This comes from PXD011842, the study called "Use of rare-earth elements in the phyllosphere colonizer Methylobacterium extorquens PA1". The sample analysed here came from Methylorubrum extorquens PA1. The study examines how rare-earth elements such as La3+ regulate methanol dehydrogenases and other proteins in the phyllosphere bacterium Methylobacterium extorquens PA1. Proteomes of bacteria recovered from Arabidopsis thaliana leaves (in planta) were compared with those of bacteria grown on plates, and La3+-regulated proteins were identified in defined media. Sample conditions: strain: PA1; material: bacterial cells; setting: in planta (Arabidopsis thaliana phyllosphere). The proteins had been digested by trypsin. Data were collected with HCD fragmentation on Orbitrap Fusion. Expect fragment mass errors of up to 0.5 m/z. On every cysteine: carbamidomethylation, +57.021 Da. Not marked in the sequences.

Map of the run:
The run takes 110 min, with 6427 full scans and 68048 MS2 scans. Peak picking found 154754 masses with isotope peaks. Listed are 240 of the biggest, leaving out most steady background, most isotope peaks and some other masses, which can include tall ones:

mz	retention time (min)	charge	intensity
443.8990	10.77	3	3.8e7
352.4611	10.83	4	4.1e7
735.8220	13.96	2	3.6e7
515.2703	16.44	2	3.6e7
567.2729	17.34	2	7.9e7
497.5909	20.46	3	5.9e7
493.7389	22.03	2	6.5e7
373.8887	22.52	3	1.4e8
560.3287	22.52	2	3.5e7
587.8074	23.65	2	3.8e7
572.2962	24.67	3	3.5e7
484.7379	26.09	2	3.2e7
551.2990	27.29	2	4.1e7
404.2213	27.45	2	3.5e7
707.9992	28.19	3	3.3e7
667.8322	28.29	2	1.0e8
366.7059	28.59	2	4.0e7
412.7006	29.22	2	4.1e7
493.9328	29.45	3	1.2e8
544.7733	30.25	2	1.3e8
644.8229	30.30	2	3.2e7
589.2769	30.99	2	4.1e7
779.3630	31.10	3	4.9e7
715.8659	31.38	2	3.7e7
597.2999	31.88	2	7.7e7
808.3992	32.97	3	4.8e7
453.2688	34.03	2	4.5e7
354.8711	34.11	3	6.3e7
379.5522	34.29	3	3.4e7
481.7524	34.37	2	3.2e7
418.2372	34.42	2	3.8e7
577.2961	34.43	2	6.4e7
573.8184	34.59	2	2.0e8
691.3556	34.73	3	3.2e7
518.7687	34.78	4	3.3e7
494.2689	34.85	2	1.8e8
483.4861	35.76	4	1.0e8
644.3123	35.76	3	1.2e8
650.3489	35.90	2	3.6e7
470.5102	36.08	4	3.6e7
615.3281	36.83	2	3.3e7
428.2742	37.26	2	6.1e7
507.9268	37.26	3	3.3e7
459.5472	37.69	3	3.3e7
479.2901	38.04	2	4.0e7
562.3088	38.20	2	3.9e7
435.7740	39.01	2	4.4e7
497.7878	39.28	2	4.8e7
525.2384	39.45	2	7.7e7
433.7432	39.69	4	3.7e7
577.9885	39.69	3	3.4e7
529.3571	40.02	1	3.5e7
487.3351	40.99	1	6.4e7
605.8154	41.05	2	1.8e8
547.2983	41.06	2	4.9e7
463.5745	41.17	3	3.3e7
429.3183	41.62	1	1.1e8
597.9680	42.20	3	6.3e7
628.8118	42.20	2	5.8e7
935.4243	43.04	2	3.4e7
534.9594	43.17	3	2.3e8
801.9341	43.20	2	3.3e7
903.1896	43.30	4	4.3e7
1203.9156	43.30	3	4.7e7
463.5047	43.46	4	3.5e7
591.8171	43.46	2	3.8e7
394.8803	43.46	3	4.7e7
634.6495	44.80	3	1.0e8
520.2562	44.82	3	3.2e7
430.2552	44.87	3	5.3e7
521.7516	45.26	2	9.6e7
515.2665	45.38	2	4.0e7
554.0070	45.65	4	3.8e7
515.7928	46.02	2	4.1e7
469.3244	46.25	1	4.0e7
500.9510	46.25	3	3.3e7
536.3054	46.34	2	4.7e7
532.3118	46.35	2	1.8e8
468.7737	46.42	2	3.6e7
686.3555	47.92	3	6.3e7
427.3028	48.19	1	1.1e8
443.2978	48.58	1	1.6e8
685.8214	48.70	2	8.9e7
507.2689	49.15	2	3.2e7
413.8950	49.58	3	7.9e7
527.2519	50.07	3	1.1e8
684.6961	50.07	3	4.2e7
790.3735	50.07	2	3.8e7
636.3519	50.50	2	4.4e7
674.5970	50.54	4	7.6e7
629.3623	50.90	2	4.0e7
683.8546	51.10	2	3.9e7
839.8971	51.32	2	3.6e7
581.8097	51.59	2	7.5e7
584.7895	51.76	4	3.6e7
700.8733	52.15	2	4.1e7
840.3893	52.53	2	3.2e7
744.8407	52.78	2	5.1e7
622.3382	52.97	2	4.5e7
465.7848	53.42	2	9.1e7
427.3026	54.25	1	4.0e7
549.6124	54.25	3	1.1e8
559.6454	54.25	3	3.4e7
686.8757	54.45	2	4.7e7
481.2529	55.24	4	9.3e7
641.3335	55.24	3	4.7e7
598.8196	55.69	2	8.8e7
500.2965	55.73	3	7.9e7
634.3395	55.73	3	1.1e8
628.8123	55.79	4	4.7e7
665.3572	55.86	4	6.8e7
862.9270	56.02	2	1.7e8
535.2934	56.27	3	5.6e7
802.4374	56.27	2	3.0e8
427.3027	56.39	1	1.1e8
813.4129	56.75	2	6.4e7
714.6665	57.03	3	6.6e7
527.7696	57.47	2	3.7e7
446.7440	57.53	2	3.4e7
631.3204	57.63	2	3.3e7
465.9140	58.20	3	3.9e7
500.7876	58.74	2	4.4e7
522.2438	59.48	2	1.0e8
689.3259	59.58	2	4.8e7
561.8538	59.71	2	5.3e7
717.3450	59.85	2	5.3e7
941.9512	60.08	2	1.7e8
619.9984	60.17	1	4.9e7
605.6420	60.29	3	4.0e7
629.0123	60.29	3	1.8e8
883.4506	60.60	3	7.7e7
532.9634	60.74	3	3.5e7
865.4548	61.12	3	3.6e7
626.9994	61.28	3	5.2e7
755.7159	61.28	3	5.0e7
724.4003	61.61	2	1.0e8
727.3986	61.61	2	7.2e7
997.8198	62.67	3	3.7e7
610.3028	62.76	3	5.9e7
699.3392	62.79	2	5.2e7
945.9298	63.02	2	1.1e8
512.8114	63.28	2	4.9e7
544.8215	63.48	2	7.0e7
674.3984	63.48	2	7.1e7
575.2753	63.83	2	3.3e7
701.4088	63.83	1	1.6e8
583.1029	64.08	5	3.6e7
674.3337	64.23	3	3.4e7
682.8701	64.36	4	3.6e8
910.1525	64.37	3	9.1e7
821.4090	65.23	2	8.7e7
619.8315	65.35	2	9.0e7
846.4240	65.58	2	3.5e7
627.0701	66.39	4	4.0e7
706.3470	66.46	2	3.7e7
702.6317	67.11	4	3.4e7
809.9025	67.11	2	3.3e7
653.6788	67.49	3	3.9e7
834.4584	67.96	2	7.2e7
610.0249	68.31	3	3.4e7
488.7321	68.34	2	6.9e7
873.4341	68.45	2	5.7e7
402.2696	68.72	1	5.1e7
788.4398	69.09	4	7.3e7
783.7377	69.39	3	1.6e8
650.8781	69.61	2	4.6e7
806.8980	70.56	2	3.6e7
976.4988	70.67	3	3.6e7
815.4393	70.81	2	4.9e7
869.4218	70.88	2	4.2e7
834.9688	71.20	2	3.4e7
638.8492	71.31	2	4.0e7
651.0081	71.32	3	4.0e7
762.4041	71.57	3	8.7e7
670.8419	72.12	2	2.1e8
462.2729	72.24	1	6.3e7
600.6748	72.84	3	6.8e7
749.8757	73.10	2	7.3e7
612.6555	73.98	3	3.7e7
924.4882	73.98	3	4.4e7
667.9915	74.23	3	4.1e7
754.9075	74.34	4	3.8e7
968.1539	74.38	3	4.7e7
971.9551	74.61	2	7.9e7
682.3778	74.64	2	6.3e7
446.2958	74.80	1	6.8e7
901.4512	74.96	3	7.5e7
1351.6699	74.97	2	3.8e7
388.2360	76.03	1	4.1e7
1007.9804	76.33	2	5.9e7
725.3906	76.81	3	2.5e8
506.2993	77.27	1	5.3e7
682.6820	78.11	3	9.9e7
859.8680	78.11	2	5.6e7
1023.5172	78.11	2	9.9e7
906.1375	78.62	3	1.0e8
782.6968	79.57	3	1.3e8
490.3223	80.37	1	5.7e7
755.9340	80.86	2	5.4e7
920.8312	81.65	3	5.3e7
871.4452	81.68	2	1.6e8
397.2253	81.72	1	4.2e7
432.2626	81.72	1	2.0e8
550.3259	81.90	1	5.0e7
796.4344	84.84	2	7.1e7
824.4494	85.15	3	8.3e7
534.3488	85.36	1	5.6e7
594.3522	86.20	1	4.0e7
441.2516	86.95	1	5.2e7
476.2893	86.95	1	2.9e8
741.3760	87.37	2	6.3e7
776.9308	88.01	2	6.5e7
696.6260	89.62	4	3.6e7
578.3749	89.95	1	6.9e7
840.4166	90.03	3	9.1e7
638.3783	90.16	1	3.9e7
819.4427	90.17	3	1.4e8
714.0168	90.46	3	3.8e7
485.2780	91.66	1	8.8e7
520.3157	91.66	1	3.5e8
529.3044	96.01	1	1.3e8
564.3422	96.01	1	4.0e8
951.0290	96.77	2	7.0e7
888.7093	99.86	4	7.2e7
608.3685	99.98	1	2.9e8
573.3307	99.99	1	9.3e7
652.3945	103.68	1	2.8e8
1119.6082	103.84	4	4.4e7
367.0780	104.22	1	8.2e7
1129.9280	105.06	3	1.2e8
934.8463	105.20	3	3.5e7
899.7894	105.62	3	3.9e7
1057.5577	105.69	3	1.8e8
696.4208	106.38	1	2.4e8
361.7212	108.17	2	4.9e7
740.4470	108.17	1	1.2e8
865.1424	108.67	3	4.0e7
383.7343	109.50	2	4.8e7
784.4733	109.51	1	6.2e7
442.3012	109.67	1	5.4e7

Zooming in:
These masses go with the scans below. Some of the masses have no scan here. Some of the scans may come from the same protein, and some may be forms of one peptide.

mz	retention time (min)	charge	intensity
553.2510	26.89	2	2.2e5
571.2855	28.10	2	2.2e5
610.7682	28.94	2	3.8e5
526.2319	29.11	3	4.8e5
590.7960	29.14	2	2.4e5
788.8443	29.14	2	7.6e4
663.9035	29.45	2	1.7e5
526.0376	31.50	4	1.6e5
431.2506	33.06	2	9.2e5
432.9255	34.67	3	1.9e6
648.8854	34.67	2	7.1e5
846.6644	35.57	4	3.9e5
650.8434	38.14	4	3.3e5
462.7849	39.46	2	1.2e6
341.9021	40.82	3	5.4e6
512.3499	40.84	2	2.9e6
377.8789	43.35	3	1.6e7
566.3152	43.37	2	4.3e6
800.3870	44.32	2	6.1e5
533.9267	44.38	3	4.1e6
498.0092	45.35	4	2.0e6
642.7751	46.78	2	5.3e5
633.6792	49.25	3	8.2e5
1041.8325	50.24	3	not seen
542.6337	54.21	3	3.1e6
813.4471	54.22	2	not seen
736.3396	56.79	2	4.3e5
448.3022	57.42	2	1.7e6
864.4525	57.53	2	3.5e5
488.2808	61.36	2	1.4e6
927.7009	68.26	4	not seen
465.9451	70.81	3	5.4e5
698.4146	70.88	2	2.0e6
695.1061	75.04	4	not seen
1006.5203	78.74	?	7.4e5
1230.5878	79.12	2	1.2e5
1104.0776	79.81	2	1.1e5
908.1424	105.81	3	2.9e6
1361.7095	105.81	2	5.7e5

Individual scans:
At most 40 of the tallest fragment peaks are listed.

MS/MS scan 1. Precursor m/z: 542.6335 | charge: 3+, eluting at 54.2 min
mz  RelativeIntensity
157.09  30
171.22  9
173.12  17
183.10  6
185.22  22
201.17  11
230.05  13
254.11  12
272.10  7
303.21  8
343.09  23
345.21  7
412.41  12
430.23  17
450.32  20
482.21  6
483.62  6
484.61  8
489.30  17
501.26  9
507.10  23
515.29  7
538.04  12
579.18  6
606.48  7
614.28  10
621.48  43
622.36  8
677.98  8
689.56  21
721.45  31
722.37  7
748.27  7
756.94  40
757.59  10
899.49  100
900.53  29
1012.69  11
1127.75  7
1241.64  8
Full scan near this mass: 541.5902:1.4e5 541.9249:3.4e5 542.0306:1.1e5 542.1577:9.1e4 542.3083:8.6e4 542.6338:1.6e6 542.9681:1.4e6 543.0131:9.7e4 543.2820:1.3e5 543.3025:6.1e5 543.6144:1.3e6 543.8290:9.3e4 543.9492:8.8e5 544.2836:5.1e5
Proposed peptide: IASINDLPIAEADRK
Posterior probability: 99%
Lower-ranked matches: none
Source protein: DUF1348 family protein (Mchl_3423, B7KUL4, Methylorubrum extorquens)
Peak annotations: 899.49 y8, 621.48 y11^2, 756.94 y14^2, 721.45 y13^2, 157.09 a2, 900.53 y8 13C, 507.10 y9^2, 185.22 b2, 689.56 y6, 450.32 y8^2, 489.30 y4, 254.11 b3-H2O, 1012.69 y9, 614.28 b6, 1241.64 y11, 303.21 y2, 677.98 y12^2, 272.10 b3, 345.21 y6^2, 1127.75 y10, 482.21 b5-NH3

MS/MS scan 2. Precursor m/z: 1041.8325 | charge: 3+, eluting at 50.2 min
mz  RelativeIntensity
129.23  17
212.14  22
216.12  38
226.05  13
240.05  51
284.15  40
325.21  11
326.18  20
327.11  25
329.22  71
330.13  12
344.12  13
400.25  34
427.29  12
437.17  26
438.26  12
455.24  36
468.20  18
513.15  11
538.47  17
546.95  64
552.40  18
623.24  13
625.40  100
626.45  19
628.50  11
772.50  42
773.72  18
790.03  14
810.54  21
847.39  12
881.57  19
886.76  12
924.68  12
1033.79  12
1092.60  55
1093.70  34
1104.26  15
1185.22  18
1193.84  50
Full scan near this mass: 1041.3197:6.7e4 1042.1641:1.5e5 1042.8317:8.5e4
Proposed peptide: [-17.0265]-QQSQPADPGAVDKVDPNTAEPNAGQPGAAPGR
Posterior probability: 90%
Lower-ranked matches: none
Source protein: Endolytic murein transglycosylase (mltG, A0A1P8QKY2, Methylorubrum extorquens)
Peak annotations: 625.40 y7, 329.22 y3, 546.95 y12^2, 1092.60 y12, 240.05 b2, 1193.84 y25^2, 455.24 b4, 1093.70 y12 13C, 400.25 y4, 437.17 b4-H2O, 327.11 b3, 212.14 a2, 810.54 y9, 626.45 y7 13C, 881.57 y10, 552.40 b5, 623.24 b6

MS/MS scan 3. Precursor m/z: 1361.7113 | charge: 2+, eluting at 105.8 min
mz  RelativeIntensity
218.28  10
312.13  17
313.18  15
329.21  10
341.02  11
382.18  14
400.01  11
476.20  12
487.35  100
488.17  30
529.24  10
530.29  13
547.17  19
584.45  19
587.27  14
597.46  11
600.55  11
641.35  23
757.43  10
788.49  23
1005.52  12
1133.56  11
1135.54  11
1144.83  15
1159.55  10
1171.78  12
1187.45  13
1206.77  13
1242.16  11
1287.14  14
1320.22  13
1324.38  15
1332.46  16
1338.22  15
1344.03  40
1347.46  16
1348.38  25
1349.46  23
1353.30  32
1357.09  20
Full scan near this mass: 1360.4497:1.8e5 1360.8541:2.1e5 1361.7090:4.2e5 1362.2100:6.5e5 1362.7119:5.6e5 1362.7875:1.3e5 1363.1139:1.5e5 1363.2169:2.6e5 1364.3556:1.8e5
Proposed peptide: AIQEAAGFPVPVEVAWDQITLPGDAK
Posterior probability: 90%
Lower-ranked matches: none
Source protein: Uncharacterized protein (TK0001_4725, A0A2N9AVP1, Methylorubrum extorquens)
Peak annotations: 487.35 y5, 488.17 y5 13C, 641.35 b7, 788.49 b8, 584.45 b6, 600.55 y6, 218.28 y2

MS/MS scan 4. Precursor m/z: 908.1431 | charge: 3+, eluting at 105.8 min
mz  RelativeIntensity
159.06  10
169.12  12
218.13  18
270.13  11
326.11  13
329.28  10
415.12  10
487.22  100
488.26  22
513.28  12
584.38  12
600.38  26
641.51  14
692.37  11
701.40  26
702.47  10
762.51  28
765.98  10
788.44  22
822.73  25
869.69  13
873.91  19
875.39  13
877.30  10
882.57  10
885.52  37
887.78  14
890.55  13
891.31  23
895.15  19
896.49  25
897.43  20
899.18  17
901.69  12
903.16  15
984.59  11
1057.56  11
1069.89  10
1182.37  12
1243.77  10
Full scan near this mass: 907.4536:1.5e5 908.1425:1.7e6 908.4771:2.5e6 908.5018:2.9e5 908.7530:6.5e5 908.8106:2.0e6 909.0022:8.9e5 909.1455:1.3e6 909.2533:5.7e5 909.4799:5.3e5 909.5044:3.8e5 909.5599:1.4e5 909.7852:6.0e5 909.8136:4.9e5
The same neutral mass as scan 3, in a different charge state and at about the same time. Recurring here: scan 3's b6, b8, y2, y5 and y6.
Proposed peptide: AIQEAAGFPVPVEVAWDQITLPGDAK
Posterior probability: 90%
Lower-ranked matches: none
Source protein: Uncharacterized protein (TK0001_4725, A0A2N9AVP1, Methylorubrum extorquens)
Peak annotations: 487.22 y5, 885.52 b9, 600.38 y6, 701.40 y7, 891.31 b17^2, 788.44 b8, 488.26 y5 13C, 218.13 y2, 513.28 b5, 584.38 b6, 1057.56 y10, 984.59 b10, 1243.77 y11, 159.06 W immonium, 702.47 y7 13C, 1069.89 y20^2

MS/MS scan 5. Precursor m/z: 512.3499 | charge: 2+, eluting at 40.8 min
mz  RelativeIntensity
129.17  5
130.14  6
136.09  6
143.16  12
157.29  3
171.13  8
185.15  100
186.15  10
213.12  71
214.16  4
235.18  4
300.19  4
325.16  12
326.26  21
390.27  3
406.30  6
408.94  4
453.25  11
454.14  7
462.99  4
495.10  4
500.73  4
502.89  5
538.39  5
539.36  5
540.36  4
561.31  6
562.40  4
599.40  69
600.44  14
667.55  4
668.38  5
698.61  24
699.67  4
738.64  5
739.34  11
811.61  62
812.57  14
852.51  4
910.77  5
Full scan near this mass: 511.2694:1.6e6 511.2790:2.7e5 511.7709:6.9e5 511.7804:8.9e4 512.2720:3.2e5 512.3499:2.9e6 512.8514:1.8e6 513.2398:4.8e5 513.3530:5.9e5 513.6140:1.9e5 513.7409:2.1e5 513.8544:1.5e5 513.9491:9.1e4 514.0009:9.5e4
Proposed peptide: LVIVPNLKK
Posterior probability: 99%
Lower-ranked matches: none
Source protein: 4-aminobutyrate aminotransferase (BK022_07610, A0A1S1P7B8, Methylorubrum extorquens)
Peak annotations: 185.15 a2, 213.12 b2, 599.40 y5, 811.61 y7, 698.61 y6, 326.26 b3, 600.44 y5 13C, 812.57 y7 13C, 406.30 y7^2, 130.14 y1-NH3, 129.17 y1-H2O, 699.67 y6 13C, 300.19 y5^2

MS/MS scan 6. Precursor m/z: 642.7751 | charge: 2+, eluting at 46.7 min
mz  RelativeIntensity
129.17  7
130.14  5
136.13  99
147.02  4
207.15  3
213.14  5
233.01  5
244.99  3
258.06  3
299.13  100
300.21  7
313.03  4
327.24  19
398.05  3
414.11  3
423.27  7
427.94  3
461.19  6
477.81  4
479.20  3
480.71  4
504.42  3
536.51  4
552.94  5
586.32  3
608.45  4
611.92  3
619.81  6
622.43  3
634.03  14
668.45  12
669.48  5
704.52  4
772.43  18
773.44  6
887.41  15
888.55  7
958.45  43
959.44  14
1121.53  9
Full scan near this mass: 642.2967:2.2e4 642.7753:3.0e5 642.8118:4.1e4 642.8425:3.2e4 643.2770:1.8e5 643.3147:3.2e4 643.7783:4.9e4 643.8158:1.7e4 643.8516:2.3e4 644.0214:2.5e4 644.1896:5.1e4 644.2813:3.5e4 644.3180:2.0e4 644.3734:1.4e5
Proposed peptide: YYADEGYFEK
Posterior probability: 99%
Lower-ranked matches: none
Source protein: Uncharacterized protein (TK0001_4725, A0A2N9AVP1, Methylorubrum extorquens)
Peak annotations: 299.13 a2, 958.45 y8, 327.24 b2, 772.43 y6, 887.41 y7, 959.44 y8 13C, 634.03 precursor-H2O^2, 1121.53 y9, 129.17 y1-H2O, 423.27 y3, 888.55 y7 13C, 773.44 y6 13C, 147.02 y1, 586.32 y4

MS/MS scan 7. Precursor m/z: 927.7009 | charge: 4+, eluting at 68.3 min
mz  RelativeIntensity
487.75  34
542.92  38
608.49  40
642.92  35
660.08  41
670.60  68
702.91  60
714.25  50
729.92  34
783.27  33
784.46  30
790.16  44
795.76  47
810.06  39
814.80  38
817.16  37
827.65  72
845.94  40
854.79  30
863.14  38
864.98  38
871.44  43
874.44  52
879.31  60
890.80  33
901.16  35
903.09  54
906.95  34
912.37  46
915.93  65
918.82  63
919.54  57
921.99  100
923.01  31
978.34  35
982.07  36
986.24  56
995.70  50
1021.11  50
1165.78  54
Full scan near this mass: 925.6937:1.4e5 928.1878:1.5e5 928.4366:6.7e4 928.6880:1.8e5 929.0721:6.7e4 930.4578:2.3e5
Proposed peptide: unknown

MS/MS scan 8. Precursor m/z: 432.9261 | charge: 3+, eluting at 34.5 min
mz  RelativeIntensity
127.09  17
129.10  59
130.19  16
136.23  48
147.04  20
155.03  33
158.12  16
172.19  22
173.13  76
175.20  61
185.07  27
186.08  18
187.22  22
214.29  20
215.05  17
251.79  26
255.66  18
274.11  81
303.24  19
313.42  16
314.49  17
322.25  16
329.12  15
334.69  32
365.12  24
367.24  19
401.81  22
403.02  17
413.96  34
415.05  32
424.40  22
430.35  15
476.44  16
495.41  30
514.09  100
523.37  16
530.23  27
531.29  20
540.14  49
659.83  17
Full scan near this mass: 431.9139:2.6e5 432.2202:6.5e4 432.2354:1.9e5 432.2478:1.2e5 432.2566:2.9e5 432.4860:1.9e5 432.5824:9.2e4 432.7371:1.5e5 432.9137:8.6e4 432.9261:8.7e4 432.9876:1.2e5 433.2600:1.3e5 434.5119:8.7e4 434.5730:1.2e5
Proposed peptide: NGVGPTLKGVVGAK
Posterior probability: 90%
Lower-ranked matches: none
Source protein: C-type cytochrome (cycA, A0A1S1P5L5, Methylorubrum extorquens)
Peak annotations: 514.09 y11^2, 129.10 y1-H2O, 540.14 b12^2, 530.23 y6, 172.19 b2, 147.04 y1

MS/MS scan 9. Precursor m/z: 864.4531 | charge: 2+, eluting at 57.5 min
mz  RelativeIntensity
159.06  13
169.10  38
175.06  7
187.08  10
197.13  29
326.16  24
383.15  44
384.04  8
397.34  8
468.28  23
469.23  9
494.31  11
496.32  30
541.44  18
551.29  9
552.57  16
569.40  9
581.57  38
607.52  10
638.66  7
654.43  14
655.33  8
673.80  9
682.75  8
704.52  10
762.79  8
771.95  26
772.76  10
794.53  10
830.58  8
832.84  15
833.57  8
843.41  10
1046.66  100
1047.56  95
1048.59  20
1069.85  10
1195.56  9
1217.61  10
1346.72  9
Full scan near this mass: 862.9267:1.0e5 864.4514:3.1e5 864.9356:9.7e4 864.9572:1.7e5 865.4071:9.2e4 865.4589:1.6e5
Proposed peptide: SVPVEGIPSSAYPTPAR
Posterior probability: 90%
Lower-ranked matches: none
Source protein: dTDP-4-dehydrorhamnose reductase (Mchl_2671, B7KNS2, Methylorubrum extorquens)
Peak annotations: 1046.66 y10, 383.15 b4, 169.10 b2-H2O, 541.44 y5, 654.43 a7, 494.31 b5-H2O, 187.08 b2, 704.52 y6, 569.40 b6, 551.29 b6-H2O, 762.79 y15-H2O^2, 384.04 b4 13C, 175.06 y1

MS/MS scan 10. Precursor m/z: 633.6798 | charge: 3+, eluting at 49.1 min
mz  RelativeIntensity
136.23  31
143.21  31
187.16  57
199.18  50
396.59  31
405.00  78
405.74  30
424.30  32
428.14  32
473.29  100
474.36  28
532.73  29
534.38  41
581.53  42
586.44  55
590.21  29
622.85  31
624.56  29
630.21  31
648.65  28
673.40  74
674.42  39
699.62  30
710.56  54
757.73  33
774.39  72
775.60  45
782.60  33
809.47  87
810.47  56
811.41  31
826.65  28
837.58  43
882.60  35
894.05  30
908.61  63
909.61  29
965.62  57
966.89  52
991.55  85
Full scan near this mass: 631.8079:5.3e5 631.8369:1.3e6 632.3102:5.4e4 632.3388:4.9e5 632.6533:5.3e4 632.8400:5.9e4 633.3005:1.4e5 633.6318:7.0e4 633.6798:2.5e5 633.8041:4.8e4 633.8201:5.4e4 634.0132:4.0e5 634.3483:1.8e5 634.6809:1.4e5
Proposed peptide: AQARPVSVVGCTSLANLR
Posterior probability: 90%
Lower-ranked matches: none
Source protein: Secreted protein (KEC54_22260, A0AAX3WCR0, Methylorubrum extorquens)
Peak annotations: 473.29 y4, 809.47 b8, 991.55 y9, 673.40 y6, 774.39 y7, 908.61 b9, 965.62 b10, 810.47 b8 13C, 586.44 y5, 710.56 b7, 674.42 y6 13C, 909.61 b9 13C, 474.36 y4 13C, 648.65 b13-H2O^2

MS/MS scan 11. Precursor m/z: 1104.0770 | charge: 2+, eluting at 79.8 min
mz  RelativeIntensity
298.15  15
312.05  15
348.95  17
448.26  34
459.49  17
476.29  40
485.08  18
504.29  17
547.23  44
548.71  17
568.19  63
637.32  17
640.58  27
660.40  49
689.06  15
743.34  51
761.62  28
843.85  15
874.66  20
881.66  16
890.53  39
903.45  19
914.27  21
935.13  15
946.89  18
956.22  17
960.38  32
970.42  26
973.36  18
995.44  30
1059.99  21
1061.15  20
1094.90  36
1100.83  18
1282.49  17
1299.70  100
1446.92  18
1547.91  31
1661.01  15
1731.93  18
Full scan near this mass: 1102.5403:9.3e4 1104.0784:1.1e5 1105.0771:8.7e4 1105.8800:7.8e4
Proposed peptide: [-17.0265]-QVQHAITFPEGLTSEQIVAR
Posterior probability: 90%
Lower-ranked matches: none
Source protein: Endolytic murein transglycosylase (mltG, A0A1P8QKY2, Methylorubrum extorquens)
Peak annotations: 1299.70 y12, 568.19 b10^2 or y5-H2O, 743.34 b7-H2O, 660.40 b6, 547.23 b5, 476.29 b4, 890.53 b8-H2O, 1094.90 precursor-H2O^2, 448.26 a4, 1547.91 y14, 761.62 b7, 903.45 y8, 1731.93 y16, 1446.92 y13, 459.49 b4-NH3, 1661.01 y15, 935.13 y17^2

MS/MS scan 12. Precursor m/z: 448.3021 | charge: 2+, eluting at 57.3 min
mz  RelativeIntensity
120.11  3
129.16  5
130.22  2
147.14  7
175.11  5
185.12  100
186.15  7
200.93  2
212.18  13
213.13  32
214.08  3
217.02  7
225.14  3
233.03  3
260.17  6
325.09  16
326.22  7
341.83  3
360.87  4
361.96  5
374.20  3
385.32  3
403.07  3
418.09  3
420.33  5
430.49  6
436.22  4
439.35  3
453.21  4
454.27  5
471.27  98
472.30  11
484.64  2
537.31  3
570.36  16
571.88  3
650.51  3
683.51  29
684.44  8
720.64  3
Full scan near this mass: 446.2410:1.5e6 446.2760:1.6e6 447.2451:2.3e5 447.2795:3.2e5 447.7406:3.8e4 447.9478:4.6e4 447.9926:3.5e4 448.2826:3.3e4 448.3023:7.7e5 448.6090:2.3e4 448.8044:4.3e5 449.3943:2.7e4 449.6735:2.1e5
Compared with scan 5, the neutral mass is about 128.10 Da lighter. The peaks in common include scan 5's b2 and b3. Moved by the same mass: scan 5's y5 to 471.27 (y4 here), y6 to 570.36 (y5 here), y7 to 683.51 (y6 here).
Proposed peptide: LVIVPNLK
Posterior probability: 99%
Lower-ranked matches: none
Source protein: 4-aminobutyrate aminotransferase (BK022_07610, A0A1S1P7B8, Methylorubrum extorquens)
Peak annotations: 185.12 a2, 471.27 y4, 213.13 b2, 683.51 y6, 570.36 y5, 472.30 y4 13C, 684.44 y6 13C, 326.22 b3, 147.14 y1, 260.17 y2, 129.16 y1-H2O, 454.27 y4-NH3, 439.35 precursor-H2O^2, 374.20 y3

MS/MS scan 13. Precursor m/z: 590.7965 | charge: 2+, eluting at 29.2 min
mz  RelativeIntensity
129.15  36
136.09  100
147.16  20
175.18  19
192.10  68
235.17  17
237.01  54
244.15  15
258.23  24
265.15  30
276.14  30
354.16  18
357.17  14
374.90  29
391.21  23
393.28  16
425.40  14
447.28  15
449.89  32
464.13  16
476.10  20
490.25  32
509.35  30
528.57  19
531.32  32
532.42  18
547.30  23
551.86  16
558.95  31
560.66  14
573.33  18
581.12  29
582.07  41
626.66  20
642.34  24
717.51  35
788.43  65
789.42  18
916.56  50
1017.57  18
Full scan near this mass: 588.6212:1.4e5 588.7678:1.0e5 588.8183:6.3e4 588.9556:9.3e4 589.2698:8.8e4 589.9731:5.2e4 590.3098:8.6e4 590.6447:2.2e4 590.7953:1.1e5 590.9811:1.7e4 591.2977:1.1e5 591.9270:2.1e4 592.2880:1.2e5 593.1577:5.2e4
Proposed peptide: YTQANLVDEK
Posterior probability: 99%
Lower-ranked matches: none
Source protein: Uncharacterized protein (KEC54_06325, A0AAX3WI12, Methylorubrum extorquens)
Peak annotations: 788.43 y7, 237.01 a2, 916.56 y8, 582.07 precursor-H2O^2, 129.15 y1-H2O, 717.51 y6, 490.25 y4, 265.15 b2, 509.35 y9^2, 276.14 y2, 258.23 y2-H2O, 391.21 y3, 147.16 y1, 789.42 y7 13C, 1017.57 y9, 464.13 b4, 393.28 b3, 447.28 b4-NH3

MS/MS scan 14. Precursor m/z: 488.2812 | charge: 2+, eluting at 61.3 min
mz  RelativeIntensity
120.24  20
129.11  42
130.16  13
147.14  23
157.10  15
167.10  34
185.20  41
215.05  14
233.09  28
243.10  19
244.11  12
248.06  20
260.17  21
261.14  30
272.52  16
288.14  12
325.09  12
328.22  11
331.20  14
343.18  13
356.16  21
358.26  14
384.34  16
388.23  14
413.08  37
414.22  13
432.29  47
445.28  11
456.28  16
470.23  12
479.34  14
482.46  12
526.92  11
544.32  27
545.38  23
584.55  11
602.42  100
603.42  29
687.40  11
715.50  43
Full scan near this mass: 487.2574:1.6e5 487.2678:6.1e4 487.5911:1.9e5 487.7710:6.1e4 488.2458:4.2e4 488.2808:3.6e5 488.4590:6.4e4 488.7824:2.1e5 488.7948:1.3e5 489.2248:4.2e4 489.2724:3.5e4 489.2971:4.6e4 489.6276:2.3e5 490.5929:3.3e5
Proposed peptide: EMLGLTALK
Posterior probability: 99%
Lower-ranked matches: none
Source protein: Tetratricopeptide repeat protein (KEC54_22720, A0AAX3WFA1, Methylorubrum extorquens)
Peak annotations: 602.42 y6, 432.29 y4, 715.50 y7, 129.11 y1-H2O, 261.14 b2, 603.42 y6 13C, 233.09 a2, 544.32 b5, 147.14 y1, 545.38 y5, 356.16 b3-H2O, 260.17 y2, 243.10 b2-H2O, 358.26 y7^2, 331.20 y3, 479.34 precursor-H2O^2

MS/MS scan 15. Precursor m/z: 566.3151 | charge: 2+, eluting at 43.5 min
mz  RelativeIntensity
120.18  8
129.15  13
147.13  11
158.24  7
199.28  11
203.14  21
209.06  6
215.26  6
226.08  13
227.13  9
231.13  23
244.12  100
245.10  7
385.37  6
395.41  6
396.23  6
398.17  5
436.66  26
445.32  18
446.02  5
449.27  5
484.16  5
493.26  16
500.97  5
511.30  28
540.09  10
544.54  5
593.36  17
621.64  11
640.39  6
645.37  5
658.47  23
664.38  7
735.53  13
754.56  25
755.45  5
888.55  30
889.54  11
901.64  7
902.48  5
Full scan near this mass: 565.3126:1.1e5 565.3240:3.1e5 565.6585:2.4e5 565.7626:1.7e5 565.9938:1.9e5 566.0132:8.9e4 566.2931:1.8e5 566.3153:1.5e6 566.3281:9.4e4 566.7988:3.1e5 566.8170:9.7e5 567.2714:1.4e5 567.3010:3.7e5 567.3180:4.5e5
Proposed peptide: MVFPGIKDPK
Posterior probability: 99%
Lower-ranked matches: none
Source protein: C-type cytochrome (cycA, A0A1S1P5L5, Methylorubrum extorquens)
Peak annotations: 244.12 y2, 888.55 b8, 754.56 y7, 231.13 b2, 203.14 a2, 129.15 y1-H2O, 226.08 y2-H2O, 147.13 y1, 889.54 b8 13C, 120.18 F immonium, 901.64 y8, 640.39 y6-NH3, 645.37 b6, 500.97 y9^2, 902.48 y8 13C

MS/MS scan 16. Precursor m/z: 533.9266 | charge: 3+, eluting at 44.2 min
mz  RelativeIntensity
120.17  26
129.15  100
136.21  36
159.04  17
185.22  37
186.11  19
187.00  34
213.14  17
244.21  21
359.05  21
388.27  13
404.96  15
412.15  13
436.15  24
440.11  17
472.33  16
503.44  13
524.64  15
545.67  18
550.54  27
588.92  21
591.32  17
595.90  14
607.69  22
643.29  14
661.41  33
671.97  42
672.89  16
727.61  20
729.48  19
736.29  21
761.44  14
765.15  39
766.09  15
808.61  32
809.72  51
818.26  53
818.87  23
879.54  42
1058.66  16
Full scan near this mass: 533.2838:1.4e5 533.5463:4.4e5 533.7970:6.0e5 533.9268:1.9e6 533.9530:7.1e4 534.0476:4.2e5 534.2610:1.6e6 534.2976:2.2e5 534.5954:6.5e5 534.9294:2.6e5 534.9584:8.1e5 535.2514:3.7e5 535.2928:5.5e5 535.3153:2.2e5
Proposed peptide: AGEGADGYAFSDALKK
Posterior probability: 99%
Lower-ranked matches: none
Source protein: C-type cytochrome (cycA, A0A1S1P5L5, Methylorubrum extorquens)
Peak annotations: 129.15 b2, 879.54 y8, 671.97 y13^2, 765.15 y15^2, 136.21 Y immonium, 661.41 y6, 808.61 y7, 550.54 y10^2, 120.17 F immonium, 607.69 y11^2, 736.29 y14^2, 727.61 b15^2 or y14-H2O^2, 440.11 y8^2, 404.96 y7^2, 643.29 y12^2 or y6-H2O, 388.27 y3

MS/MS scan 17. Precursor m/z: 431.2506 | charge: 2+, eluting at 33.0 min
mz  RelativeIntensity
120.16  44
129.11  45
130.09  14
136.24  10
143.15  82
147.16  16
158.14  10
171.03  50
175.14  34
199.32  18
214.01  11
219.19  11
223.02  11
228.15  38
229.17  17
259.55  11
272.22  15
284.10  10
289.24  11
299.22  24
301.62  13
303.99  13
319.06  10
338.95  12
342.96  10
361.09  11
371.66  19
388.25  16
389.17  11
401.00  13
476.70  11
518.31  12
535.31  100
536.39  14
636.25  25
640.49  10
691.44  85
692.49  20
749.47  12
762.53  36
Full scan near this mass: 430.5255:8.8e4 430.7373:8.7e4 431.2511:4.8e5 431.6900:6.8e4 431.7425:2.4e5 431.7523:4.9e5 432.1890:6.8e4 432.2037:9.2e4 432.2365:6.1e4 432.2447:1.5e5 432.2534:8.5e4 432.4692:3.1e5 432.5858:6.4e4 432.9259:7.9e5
Proposed peptide: VAGVFVNR
Posterior probability: 99%
Lower-ranked matches: none
Source protein: Endolytic murein transglycosylase (mltG, A0A1P8QKY2, Methylorubrum extorquens)
Peak annotations: 535.31 y4, 691.44 y6, 143.15 a2, 171.03 b2, 120.16 F immonium, 228.15 b3, 762.53 y7, 175.14 y1, 299.22 a4, 692.49 y6 13C, 388.25 y3, 536.39 y4 13C, 518.31 y4-NH3, 289.24 y2, 158.14 y1-NH3

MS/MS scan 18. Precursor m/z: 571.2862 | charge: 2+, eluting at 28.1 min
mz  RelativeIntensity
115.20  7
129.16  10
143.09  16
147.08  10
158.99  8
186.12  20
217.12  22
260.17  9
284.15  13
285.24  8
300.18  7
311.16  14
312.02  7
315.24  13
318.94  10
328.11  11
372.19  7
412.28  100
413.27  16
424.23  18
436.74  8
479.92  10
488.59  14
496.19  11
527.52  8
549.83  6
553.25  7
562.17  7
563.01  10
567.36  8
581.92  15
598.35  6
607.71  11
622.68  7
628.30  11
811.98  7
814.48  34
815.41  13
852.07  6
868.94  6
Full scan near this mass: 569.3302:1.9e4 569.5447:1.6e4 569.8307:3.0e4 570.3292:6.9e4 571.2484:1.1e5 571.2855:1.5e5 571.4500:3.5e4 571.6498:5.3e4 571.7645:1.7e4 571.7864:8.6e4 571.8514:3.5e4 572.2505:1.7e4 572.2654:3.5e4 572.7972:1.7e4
Proposed peptide: AAGQWTDPPAK
Posterior probability: 99%
Lower-ranked matches: none
Source protein: Uncharacterized protein (KEC54_16815, A0AAX3WBB8, Methylorubrum extorquens)
Peak annotations: 412.28 y4, 814.48 y7, 143.09 b2, 413.27 y4 13C, 311.16 b4-NH3, 315.24 y3, 815.41 y7 13C, 328.11 b4, 496.19 b5-H2O, 628.30 y6, 147.08 y1, 129.16 y1-H2O, 158.99 W immonium, 115.20 a2, 300.18 a4, 598.35 b6-NH3

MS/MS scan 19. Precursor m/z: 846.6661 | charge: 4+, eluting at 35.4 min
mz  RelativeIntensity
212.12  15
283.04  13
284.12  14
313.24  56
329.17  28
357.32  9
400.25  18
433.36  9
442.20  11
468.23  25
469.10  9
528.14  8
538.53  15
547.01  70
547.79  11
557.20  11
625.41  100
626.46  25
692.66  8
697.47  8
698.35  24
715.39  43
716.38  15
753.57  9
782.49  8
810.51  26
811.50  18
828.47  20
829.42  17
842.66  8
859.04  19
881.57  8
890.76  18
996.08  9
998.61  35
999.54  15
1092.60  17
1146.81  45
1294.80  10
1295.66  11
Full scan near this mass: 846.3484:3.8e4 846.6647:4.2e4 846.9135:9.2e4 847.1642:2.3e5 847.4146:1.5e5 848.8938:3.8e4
Compared with scan 2, the neutral mass is about 260.16 Da heavier. Shared peaks include that scan's y3, y4, y7, y9, y10, y12 and y12^2. Moved by the same mass: that scan's b4 to 715.39 (b6 here).
Proposed peptide: SRQQSQPADPGAVDKVDPNTAEPNAGQPGAAPGR
Posterior probability: 90%
Lower-ranked matches: none
Source protein: Endolytic murein transglycosylase (mltG, A0A1P8QKY2, Methylorubrum extorquens)
Peak annotations: 625.41 y7, 547.01 y12^2, 313.24 y7^2, 1146.81 b22^2, 715.39 b6, 998.61 b9, 329.17 y3, 810.51 y9, 626.46 y7 13C, 698.35 b6-NH3 or b20^3, 859.04 b25^3, 400.25 y4, 890.76 b17^2 or y28^3, 1092.60 y12, 999.54 b9 13C, 716.38 b6 13C, 442.20 b8^2, 996.08 b19^2, 753.57 y8, 881.57 y10

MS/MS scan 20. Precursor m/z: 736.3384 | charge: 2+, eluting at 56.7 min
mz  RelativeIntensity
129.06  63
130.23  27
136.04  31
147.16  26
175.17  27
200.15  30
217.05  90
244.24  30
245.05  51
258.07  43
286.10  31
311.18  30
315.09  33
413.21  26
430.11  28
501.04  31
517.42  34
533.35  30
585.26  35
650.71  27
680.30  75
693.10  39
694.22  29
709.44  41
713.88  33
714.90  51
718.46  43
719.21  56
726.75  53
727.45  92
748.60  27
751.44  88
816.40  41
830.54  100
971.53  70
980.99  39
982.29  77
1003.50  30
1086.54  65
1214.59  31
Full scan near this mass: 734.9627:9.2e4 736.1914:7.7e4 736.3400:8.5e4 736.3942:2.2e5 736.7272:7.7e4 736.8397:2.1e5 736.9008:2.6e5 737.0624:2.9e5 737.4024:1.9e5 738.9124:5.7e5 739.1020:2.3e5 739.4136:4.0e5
Relative to scan 16, the neutral mass is about 128.10 Da lighter. The peaks in common include scan 16's b2. Moved by the same mass: scan 16's y6 to 533.35 (y5 here), y7 to 680.30 (y6 here), y8 to 751.44 (y7 here).
Proposed peptide: AGEGADGYAFSDALK
Posterior probability: 99%
Lower-ranked matches: none
Source protein: C-type cytochrome (cycA, A0A1S1P5L5, Methylorubrum extorquens)
Peak annotations: 727.45 precursor-H2O^2, 751.44 y7, 680.30 y6, 971.53 y9, 1086.54 y10, 129.06 b2, 258.07 b3, 315.09 b4, 501.04 b6, 1214.59 y12, 136.04 Y immonium, 533.35 y5, 147.16 y1

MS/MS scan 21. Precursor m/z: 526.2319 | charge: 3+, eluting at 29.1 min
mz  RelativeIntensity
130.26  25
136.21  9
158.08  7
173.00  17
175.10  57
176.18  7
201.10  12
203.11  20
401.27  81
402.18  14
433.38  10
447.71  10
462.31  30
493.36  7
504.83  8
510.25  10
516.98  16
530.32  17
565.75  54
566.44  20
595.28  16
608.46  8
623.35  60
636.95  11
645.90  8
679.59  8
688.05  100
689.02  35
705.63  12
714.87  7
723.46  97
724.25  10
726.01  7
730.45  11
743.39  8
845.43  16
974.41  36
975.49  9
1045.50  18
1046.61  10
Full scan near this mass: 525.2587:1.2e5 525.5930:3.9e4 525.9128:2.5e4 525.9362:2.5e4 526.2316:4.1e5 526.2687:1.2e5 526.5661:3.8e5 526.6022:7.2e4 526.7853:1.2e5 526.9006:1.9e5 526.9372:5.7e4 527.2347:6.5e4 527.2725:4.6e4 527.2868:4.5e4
Proposed peptide: MAEDAWNSRDPER
Posterior probability: 99%
Lower-ranked matches: none
Source protein: DUF1348 family protein (Mchl_3423, B7KUL4, Methylorubrum extorquens)
Peak annotations: 688.05 y11^2, 723.46 y12^2, 401.27 y3, 623.35 y10^2, 175.10 y1, 565.75 y9^2, 203.11 b2, 530.32 y8^2, 402.18 y3 13C, 201.10 y3^2, 158.08 y1-NH3

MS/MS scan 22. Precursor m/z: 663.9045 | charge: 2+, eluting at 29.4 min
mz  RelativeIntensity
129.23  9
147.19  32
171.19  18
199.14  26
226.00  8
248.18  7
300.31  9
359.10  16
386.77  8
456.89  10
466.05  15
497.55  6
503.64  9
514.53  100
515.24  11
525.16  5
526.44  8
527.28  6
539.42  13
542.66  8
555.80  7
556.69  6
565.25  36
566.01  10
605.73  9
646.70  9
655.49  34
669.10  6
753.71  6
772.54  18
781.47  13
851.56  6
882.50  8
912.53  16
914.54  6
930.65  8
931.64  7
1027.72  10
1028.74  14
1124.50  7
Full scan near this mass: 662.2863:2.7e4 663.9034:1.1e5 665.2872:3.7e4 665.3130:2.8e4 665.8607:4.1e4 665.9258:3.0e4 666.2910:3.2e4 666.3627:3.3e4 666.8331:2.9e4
Proposed peptide: VVTPPKSGSLITK
Posterior probability: 90%
Lower-ranked matches: none
Source protein: 4-aminobutyrate aminotransferase (BK022_07610, A0A1S1P7B8, Methylorubrum extorquens)
Peak annotations: 514.53 y10^2, 565.25 y11^2, 147.19 y1, 199.14 b2, 171.19 a2, 912.53 y9-H2O, 466.05 y9^2, 1027.72 y10, 456.89 y9-H2O^2, 129.23 y1-H2O, 300.31 b3, 930.65 y9, 248.18 y2

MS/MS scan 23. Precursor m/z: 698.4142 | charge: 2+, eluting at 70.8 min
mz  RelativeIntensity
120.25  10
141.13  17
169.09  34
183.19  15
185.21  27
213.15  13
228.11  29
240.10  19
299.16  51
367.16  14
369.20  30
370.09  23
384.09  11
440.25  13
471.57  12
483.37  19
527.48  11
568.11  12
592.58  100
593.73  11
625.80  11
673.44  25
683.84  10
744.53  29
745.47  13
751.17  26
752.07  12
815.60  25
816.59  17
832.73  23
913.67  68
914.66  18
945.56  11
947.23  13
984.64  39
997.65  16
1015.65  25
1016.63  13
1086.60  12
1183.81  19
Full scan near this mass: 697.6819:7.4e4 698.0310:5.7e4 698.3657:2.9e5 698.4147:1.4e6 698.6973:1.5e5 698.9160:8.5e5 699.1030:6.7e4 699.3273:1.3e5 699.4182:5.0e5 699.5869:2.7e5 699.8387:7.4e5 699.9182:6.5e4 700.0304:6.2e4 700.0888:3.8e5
Proposed peptide: LNALAPAILAAETK
Posterior probability: 90%
Lower-ranked matches: none
Source protein: dTDP-4-dehydrorhamnose reductase (Mchl_2671, B7KNS2, Methylorubrum extorquens)
Peak annotations: 913.67 y9, 299.16 b3, 984.64 y10, 228.11 b2, 483.37 b5, 914.66 y9 13C

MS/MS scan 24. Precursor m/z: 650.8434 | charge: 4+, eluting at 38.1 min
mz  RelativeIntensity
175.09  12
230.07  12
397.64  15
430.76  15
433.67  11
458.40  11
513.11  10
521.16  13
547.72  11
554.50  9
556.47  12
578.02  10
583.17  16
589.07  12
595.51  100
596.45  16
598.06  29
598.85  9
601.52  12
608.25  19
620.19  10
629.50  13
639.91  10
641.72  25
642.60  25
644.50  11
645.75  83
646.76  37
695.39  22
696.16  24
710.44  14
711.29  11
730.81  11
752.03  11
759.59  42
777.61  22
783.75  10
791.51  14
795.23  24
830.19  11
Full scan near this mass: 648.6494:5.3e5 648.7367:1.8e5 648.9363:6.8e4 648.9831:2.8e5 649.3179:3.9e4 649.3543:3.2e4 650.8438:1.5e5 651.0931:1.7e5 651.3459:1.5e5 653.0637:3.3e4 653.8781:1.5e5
Proposed peptide: GTAVCHWTVAGAVTPPERPAAKPAR
Posterior probability: 90%
Lower-ranked matches: none
Source protein: Secreted protein (KEC54_22260, A0AAX3WCR0, Methylorubrum extorquens)
Peak annotations: 595.51 y11^2 or y6-H2O, 645.75 y12^2, 759.59 y15^2, 695.39 y13^2, 608.25 b6-H2O, 710.44 y7, 175.09 y1, 230.07 b3, 730.81 y14^2

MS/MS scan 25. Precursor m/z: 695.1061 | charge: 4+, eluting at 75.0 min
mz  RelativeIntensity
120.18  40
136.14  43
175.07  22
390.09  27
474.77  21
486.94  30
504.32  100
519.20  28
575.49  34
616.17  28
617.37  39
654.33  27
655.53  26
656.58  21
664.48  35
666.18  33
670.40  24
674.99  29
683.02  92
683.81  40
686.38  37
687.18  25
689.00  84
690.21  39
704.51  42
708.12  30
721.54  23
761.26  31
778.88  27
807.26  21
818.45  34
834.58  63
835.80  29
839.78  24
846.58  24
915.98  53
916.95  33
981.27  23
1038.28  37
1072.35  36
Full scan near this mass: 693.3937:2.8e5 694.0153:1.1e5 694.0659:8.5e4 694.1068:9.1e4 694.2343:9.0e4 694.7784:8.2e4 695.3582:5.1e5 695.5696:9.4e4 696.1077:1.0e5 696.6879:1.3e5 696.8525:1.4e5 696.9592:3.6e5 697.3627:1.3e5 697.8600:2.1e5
Proposed peptide: FDLGVSFADRHPVILYEGGSLNSQR
Posterior probability: 99%
Lower-ranked matches: none
Source protein: Uncharacterized protein (KEC54_06325, A0AAX3WI12, Methylorubrum extorquens)
Peak annotations: 504.32 y4, 834.58 b15^2, 915.98 b16^2, 136.14 Y immonium, 704.51 y6, 120.18 F immonium, 617.37 y5, 818.45 y8, 761.26 y7, 519.20 b14^3, 654.33 b17^3, 390.09 y3, 721.54 b13^2, 175.07 y1

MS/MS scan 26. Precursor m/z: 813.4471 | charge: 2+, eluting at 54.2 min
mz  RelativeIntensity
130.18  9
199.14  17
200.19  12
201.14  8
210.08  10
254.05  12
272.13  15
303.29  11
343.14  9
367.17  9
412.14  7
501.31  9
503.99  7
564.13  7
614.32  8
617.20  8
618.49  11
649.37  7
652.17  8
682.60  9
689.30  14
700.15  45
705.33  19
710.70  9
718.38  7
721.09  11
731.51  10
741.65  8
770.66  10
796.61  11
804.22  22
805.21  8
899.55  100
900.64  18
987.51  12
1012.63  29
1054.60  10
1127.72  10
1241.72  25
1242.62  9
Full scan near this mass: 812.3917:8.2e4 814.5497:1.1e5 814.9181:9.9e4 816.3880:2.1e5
Same neutral mass as scan 1, in a different charge state and at about the same time. Recurring here: scan 1's b3, b6, y2, y6, y8, y9, y10 and y11.
Proposed peptide: IASINDLPIAEADRK
Posterior probability: 99%
Lower-ranked matches: none
Source protein: DUF1348 family protein (Mchl_3423, B7KUL4, Methylorubrum extorquens)
Peak annotations: 899.55 y8, 1012.63 y9, 1241.72 y11, 900.64 y8 13C, 272.13 b3, 689.30 y6, 618.49 y5, 303.29 y2, 1127.72 y10, 367.17 b4-H2O, 1242.62 y11 13C, 130.18 y1-NH3, 614.32 b6

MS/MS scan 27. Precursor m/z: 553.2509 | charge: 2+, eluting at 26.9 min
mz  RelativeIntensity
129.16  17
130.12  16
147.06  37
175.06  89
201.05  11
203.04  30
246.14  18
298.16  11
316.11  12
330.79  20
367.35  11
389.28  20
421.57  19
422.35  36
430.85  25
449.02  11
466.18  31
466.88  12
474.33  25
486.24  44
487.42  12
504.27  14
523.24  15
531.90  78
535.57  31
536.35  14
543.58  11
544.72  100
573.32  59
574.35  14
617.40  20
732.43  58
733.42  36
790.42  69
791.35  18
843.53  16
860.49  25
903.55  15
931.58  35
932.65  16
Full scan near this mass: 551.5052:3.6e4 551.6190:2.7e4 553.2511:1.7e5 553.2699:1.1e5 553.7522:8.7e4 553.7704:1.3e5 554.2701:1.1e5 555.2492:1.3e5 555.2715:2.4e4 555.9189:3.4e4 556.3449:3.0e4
Proposed peptide: SDLGCSPVDR
Posterior probability: 99%
Lower-ranked matches: none
Source protein: Secreted protein (KEC54_22260, A0AAX3WCR0, Methylorubrum extorquens)
Peak annotations: 544.72 precursor-H2O^2, 175.06 y1 or a2, 790.42 y7, 573.32 y5, 486.24 y4, 733.42 y6, 931.58 b9, 203.04 b2, 389.28 y3, 791.35 y7 13C, 932.65 b9 13C, 903.55 y8, 574.35 y5 13C, 316.11 b3, 487.42 y4 13C, 367.35 y6^2, 298.16 b3-H2O

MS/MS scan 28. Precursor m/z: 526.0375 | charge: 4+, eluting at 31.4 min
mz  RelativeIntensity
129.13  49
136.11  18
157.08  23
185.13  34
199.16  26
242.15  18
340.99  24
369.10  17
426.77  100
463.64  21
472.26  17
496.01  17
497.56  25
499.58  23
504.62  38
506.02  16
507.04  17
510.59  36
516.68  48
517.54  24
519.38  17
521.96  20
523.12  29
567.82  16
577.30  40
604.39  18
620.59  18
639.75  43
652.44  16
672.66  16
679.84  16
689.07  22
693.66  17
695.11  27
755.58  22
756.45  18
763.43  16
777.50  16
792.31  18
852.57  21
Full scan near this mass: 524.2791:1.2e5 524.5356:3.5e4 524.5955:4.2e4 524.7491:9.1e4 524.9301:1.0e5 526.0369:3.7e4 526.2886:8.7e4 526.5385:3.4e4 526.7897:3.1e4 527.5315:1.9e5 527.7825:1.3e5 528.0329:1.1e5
Proposed peptide: SPSEAIKPTVAPAPPEKPER
Posterior probability: 90%
Lower-ranked matches: none
Source protein: Endolytic murein transglycosylase (mltG, A0A1P8QKY2, Methylorubrum extorquens)
Peak annotations: 426.77 y7^2, 639.75 y18^3, 185.13 b2, 695.11 y13^2, 157.08 a2 or y1-H2O, 755.58 y6, 852.57 y7, 521.96 precursor-H2O^4, 472.26 b5, 567.82 y16^3 or b17^3, 506.02 b10^2

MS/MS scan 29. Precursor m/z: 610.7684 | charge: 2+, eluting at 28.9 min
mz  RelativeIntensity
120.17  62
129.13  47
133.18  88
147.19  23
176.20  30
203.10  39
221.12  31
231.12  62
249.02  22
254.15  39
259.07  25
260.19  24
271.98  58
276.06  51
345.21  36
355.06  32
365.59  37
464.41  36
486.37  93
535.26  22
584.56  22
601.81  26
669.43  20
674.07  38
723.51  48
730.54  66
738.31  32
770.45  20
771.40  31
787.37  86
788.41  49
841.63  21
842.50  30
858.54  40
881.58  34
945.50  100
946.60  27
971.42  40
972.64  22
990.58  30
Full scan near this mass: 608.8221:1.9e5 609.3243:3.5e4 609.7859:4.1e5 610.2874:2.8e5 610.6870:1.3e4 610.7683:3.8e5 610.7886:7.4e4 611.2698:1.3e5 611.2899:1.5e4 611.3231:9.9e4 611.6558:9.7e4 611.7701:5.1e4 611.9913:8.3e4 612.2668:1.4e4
Proposed peptide: DCSAGPM[+15.9949]PEIK
Posterior probability: 99%
Lower-ranked matches: none
Source protein: 4-aminobutyrate aminotransferase (BK022_07610, A0A1S1P7B8, Methylorubrum extorquens)
Peak annotations: 945.50 y9, 486.37 y4, 787.37 y7, 730.54 y6, 276.06 b2, 788.41 y7 13C, 129.13 y1-H2O, 858.54 y8, 345.21 b3-H2O, 946.60 y9 13C, 601.81 precursor-H2O^2, 259.07 b2-NH3, 147.19 y1, 770.45 y7-NH3

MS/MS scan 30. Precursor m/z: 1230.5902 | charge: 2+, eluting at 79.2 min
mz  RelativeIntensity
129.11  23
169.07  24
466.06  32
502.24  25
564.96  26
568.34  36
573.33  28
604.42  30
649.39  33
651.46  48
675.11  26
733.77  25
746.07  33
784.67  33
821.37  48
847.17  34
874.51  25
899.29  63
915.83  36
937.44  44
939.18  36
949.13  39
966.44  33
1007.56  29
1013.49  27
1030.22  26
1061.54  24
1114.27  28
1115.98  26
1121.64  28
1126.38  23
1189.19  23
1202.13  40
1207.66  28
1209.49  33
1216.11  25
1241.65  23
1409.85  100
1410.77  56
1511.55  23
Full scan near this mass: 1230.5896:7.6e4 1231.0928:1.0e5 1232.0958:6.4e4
Proposed peptide: SLSPVYGYIAPDAPAEAYYEQR
Posterior probability: 60%
Lower-ranked matches: none
Source protein: Uncharacterized protein (KEC54_16815, A0AAX3WBB8, Methylorubrum extorquens), if the peptide is right
Peak annotations: 1409.85 y12, 1410.77 y12 13C, 1121.64 y20-H2O^2, 1126.38 y9

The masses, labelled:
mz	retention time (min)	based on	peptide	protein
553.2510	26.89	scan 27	SDLGCSPVDR	Secreted protein (A0AAX3WCR0)
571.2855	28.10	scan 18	AAGQWTDPPAK	Uncharacterized protein (A0AAX3WBB8)
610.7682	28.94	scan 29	DCSAGPM[+15.9949]PEIK	4-aminobutyrate aminotransferase (A0A1S1P7B8)
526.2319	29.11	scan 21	MAEDAWNSRDPER	DUF1348 family protein (B7KUL4)
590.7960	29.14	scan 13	YTQANLVDEK	Uncharacterized protein (A0AAX3WI12)
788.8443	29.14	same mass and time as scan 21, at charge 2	MAEDAWNSRDPER	DUF1348 family protein (B7KUL4)
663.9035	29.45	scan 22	VVTPPKSGSLITK	4-aminobutyrate aminotransferase (A0A1S1P7B8)
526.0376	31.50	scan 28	SPSEAIKPTVAPAPPEKPER	mltG
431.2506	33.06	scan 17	VAGVFVNR	mltG
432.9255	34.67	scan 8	NGVGPTLKGVVGAK	cycA
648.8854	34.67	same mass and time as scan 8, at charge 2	NGVGPTLKGVVGAK	cycA
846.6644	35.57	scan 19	SRQQSQPADPGAVDKVDPNTAEPNAGQPGAAPGR	mltG
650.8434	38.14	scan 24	GTAVCHWTVAGAVTPPERPAAKPAR	Secreted protein (A0AAX3WCR0)
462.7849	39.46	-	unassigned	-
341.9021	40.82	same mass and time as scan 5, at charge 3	LVIVPNLKK	4-aminobutyrate aminotransferase (A0A1S1P7B8)
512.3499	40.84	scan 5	LVIVPNLKK	4-aminobutyrate aminotransferase (A0A1S1P7B8)
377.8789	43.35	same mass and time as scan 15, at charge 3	MVFPGIKDPK	cycA
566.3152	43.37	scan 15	MVFPGIKDPK	cycA
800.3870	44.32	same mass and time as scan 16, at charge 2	AGEGADGYAFSDALKK	cycA
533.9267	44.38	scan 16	AGEGADGYAFSDALKK	cycA
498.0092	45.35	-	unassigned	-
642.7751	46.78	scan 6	YYADEGYFEK	Uncharacterized protein (A0A2N9AVP1)
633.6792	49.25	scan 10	AQARPVSVVGCTSLANLR	Secreted protein (A0AAX3WCR0)
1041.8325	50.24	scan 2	[-17.0265]-QQSQPADPGAVDKVDPNTAEPNAGQPGAAPGR	mltG
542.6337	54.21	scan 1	IASINDLPIAEADRK	DUF1348 family protein (B7KUL4)
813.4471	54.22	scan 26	IASINDLPIAEADRK	DUF1348 family protein (B7KUL4)
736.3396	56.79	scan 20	AGEGADGYAFSDALK	cycA
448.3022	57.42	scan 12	LVIVPNLK	4-aminobutyrate aminotransferase (A0A1S1P7B8)
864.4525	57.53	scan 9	SVPVEGIPSSAYPTPAR	dTDP-4-dehydrorhamnose reductase (B7KNS2)
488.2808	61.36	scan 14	EMLGLTALK	Tetratricopeptide repeat protein (A0AAX3WFA1)
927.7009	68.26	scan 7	unassigned	-
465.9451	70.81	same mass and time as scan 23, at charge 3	LNALAPAILAAETK	dTDP-4-dehydrorhamnose reductase (B7KNS2)
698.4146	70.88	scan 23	LNALAPAILAAETK	dTDP-4-dehydrorhamnose reductase (B7KNS2)
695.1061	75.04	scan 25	FDLGVSFADRHPVILYEGGSLNSQR	Uncharacterized protein (A0AAX3WI12)
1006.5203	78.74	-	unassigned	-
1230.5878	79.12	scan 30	SLSPVYGYIAPDAPAEAYYEQR (uncertain)	Uncharacterized protein (A0AAX3WBB8), if the peptide is right
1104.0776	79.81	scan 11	[-17.0265]-QVQHAITFPEGLTSEQIVAR	mltG
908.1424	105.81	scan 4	AIQEAAGFPVPVEVAWDQITLPGDAK	Uncharacterized protein (A0A2N9AVP1)
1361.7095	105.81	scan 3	AIQEAAGFPVPVEVAWDQITLPGDAK	Uncharacterized protein (A0A2N9AVP1)

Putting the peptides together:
- Scans 1, 21 and 26: 2 peptides of DUF1348 family protein (Mchl_3423, B7KUL4, Methylorubrum extorquens). These scans cover residues 20-32 and 120-134 of its 154 residues.
- Scans 2, 11, 17, 19 and 28: 5 peptides of Endolytic murein transglycosylase (mltG, A0A1P8QKY2, Methylorubrum extorquens). These scans cover residues 28-47, 157-176, 263-270 and 374-407 of its 467 residues.
- Scans 3, 4 and 6: 2 peptides of Uncharacterized protein (TK0001_4725, A0A2N9AVP1, Methylorubrum extorquens). These scans cover residues 48-83 of its 166 residues.
- Scans 5, 12, 22 and 29: 4 peptides of 4-aminobutyrate aminotransferase (BK022_07610, A0A1S1P7B8, Methylorubrum extorquens). These scans cover residues 53-85 of its 157 residues.
- Scans 8, 15, 16 and 20: 4 peptides of C-type cytochrome (cycA, A0A1S1P5L5, Methylorubrum extorquens). These scans cover residues 43-72 and 98-107 of its 120 residues.
- Scans 9 and 23: 2 peptides of dTDP-4-dehydrorhamnose reductase (Mchl_2671, B7KNS2, Methylorubrum extorquens). These scans cover residues 77-90 and 239-255 of its 296 residues.
- Scans 10, 24 and 27: 3 peptides of Secreted protein (KEC54_22260, A0AAX3WCR0, Methylorubrum extorquens). These scans cover residues 49-66, 88-97 and 121-145 of its 147 residues.
- Scans 13 and 25: 2 peptides of Uncharacterized protein (KEC54_06325, A0AAX3WI12, Methylorubrum extorquens). These scans cover residues 69-78 and 133-157 of its 160 residues.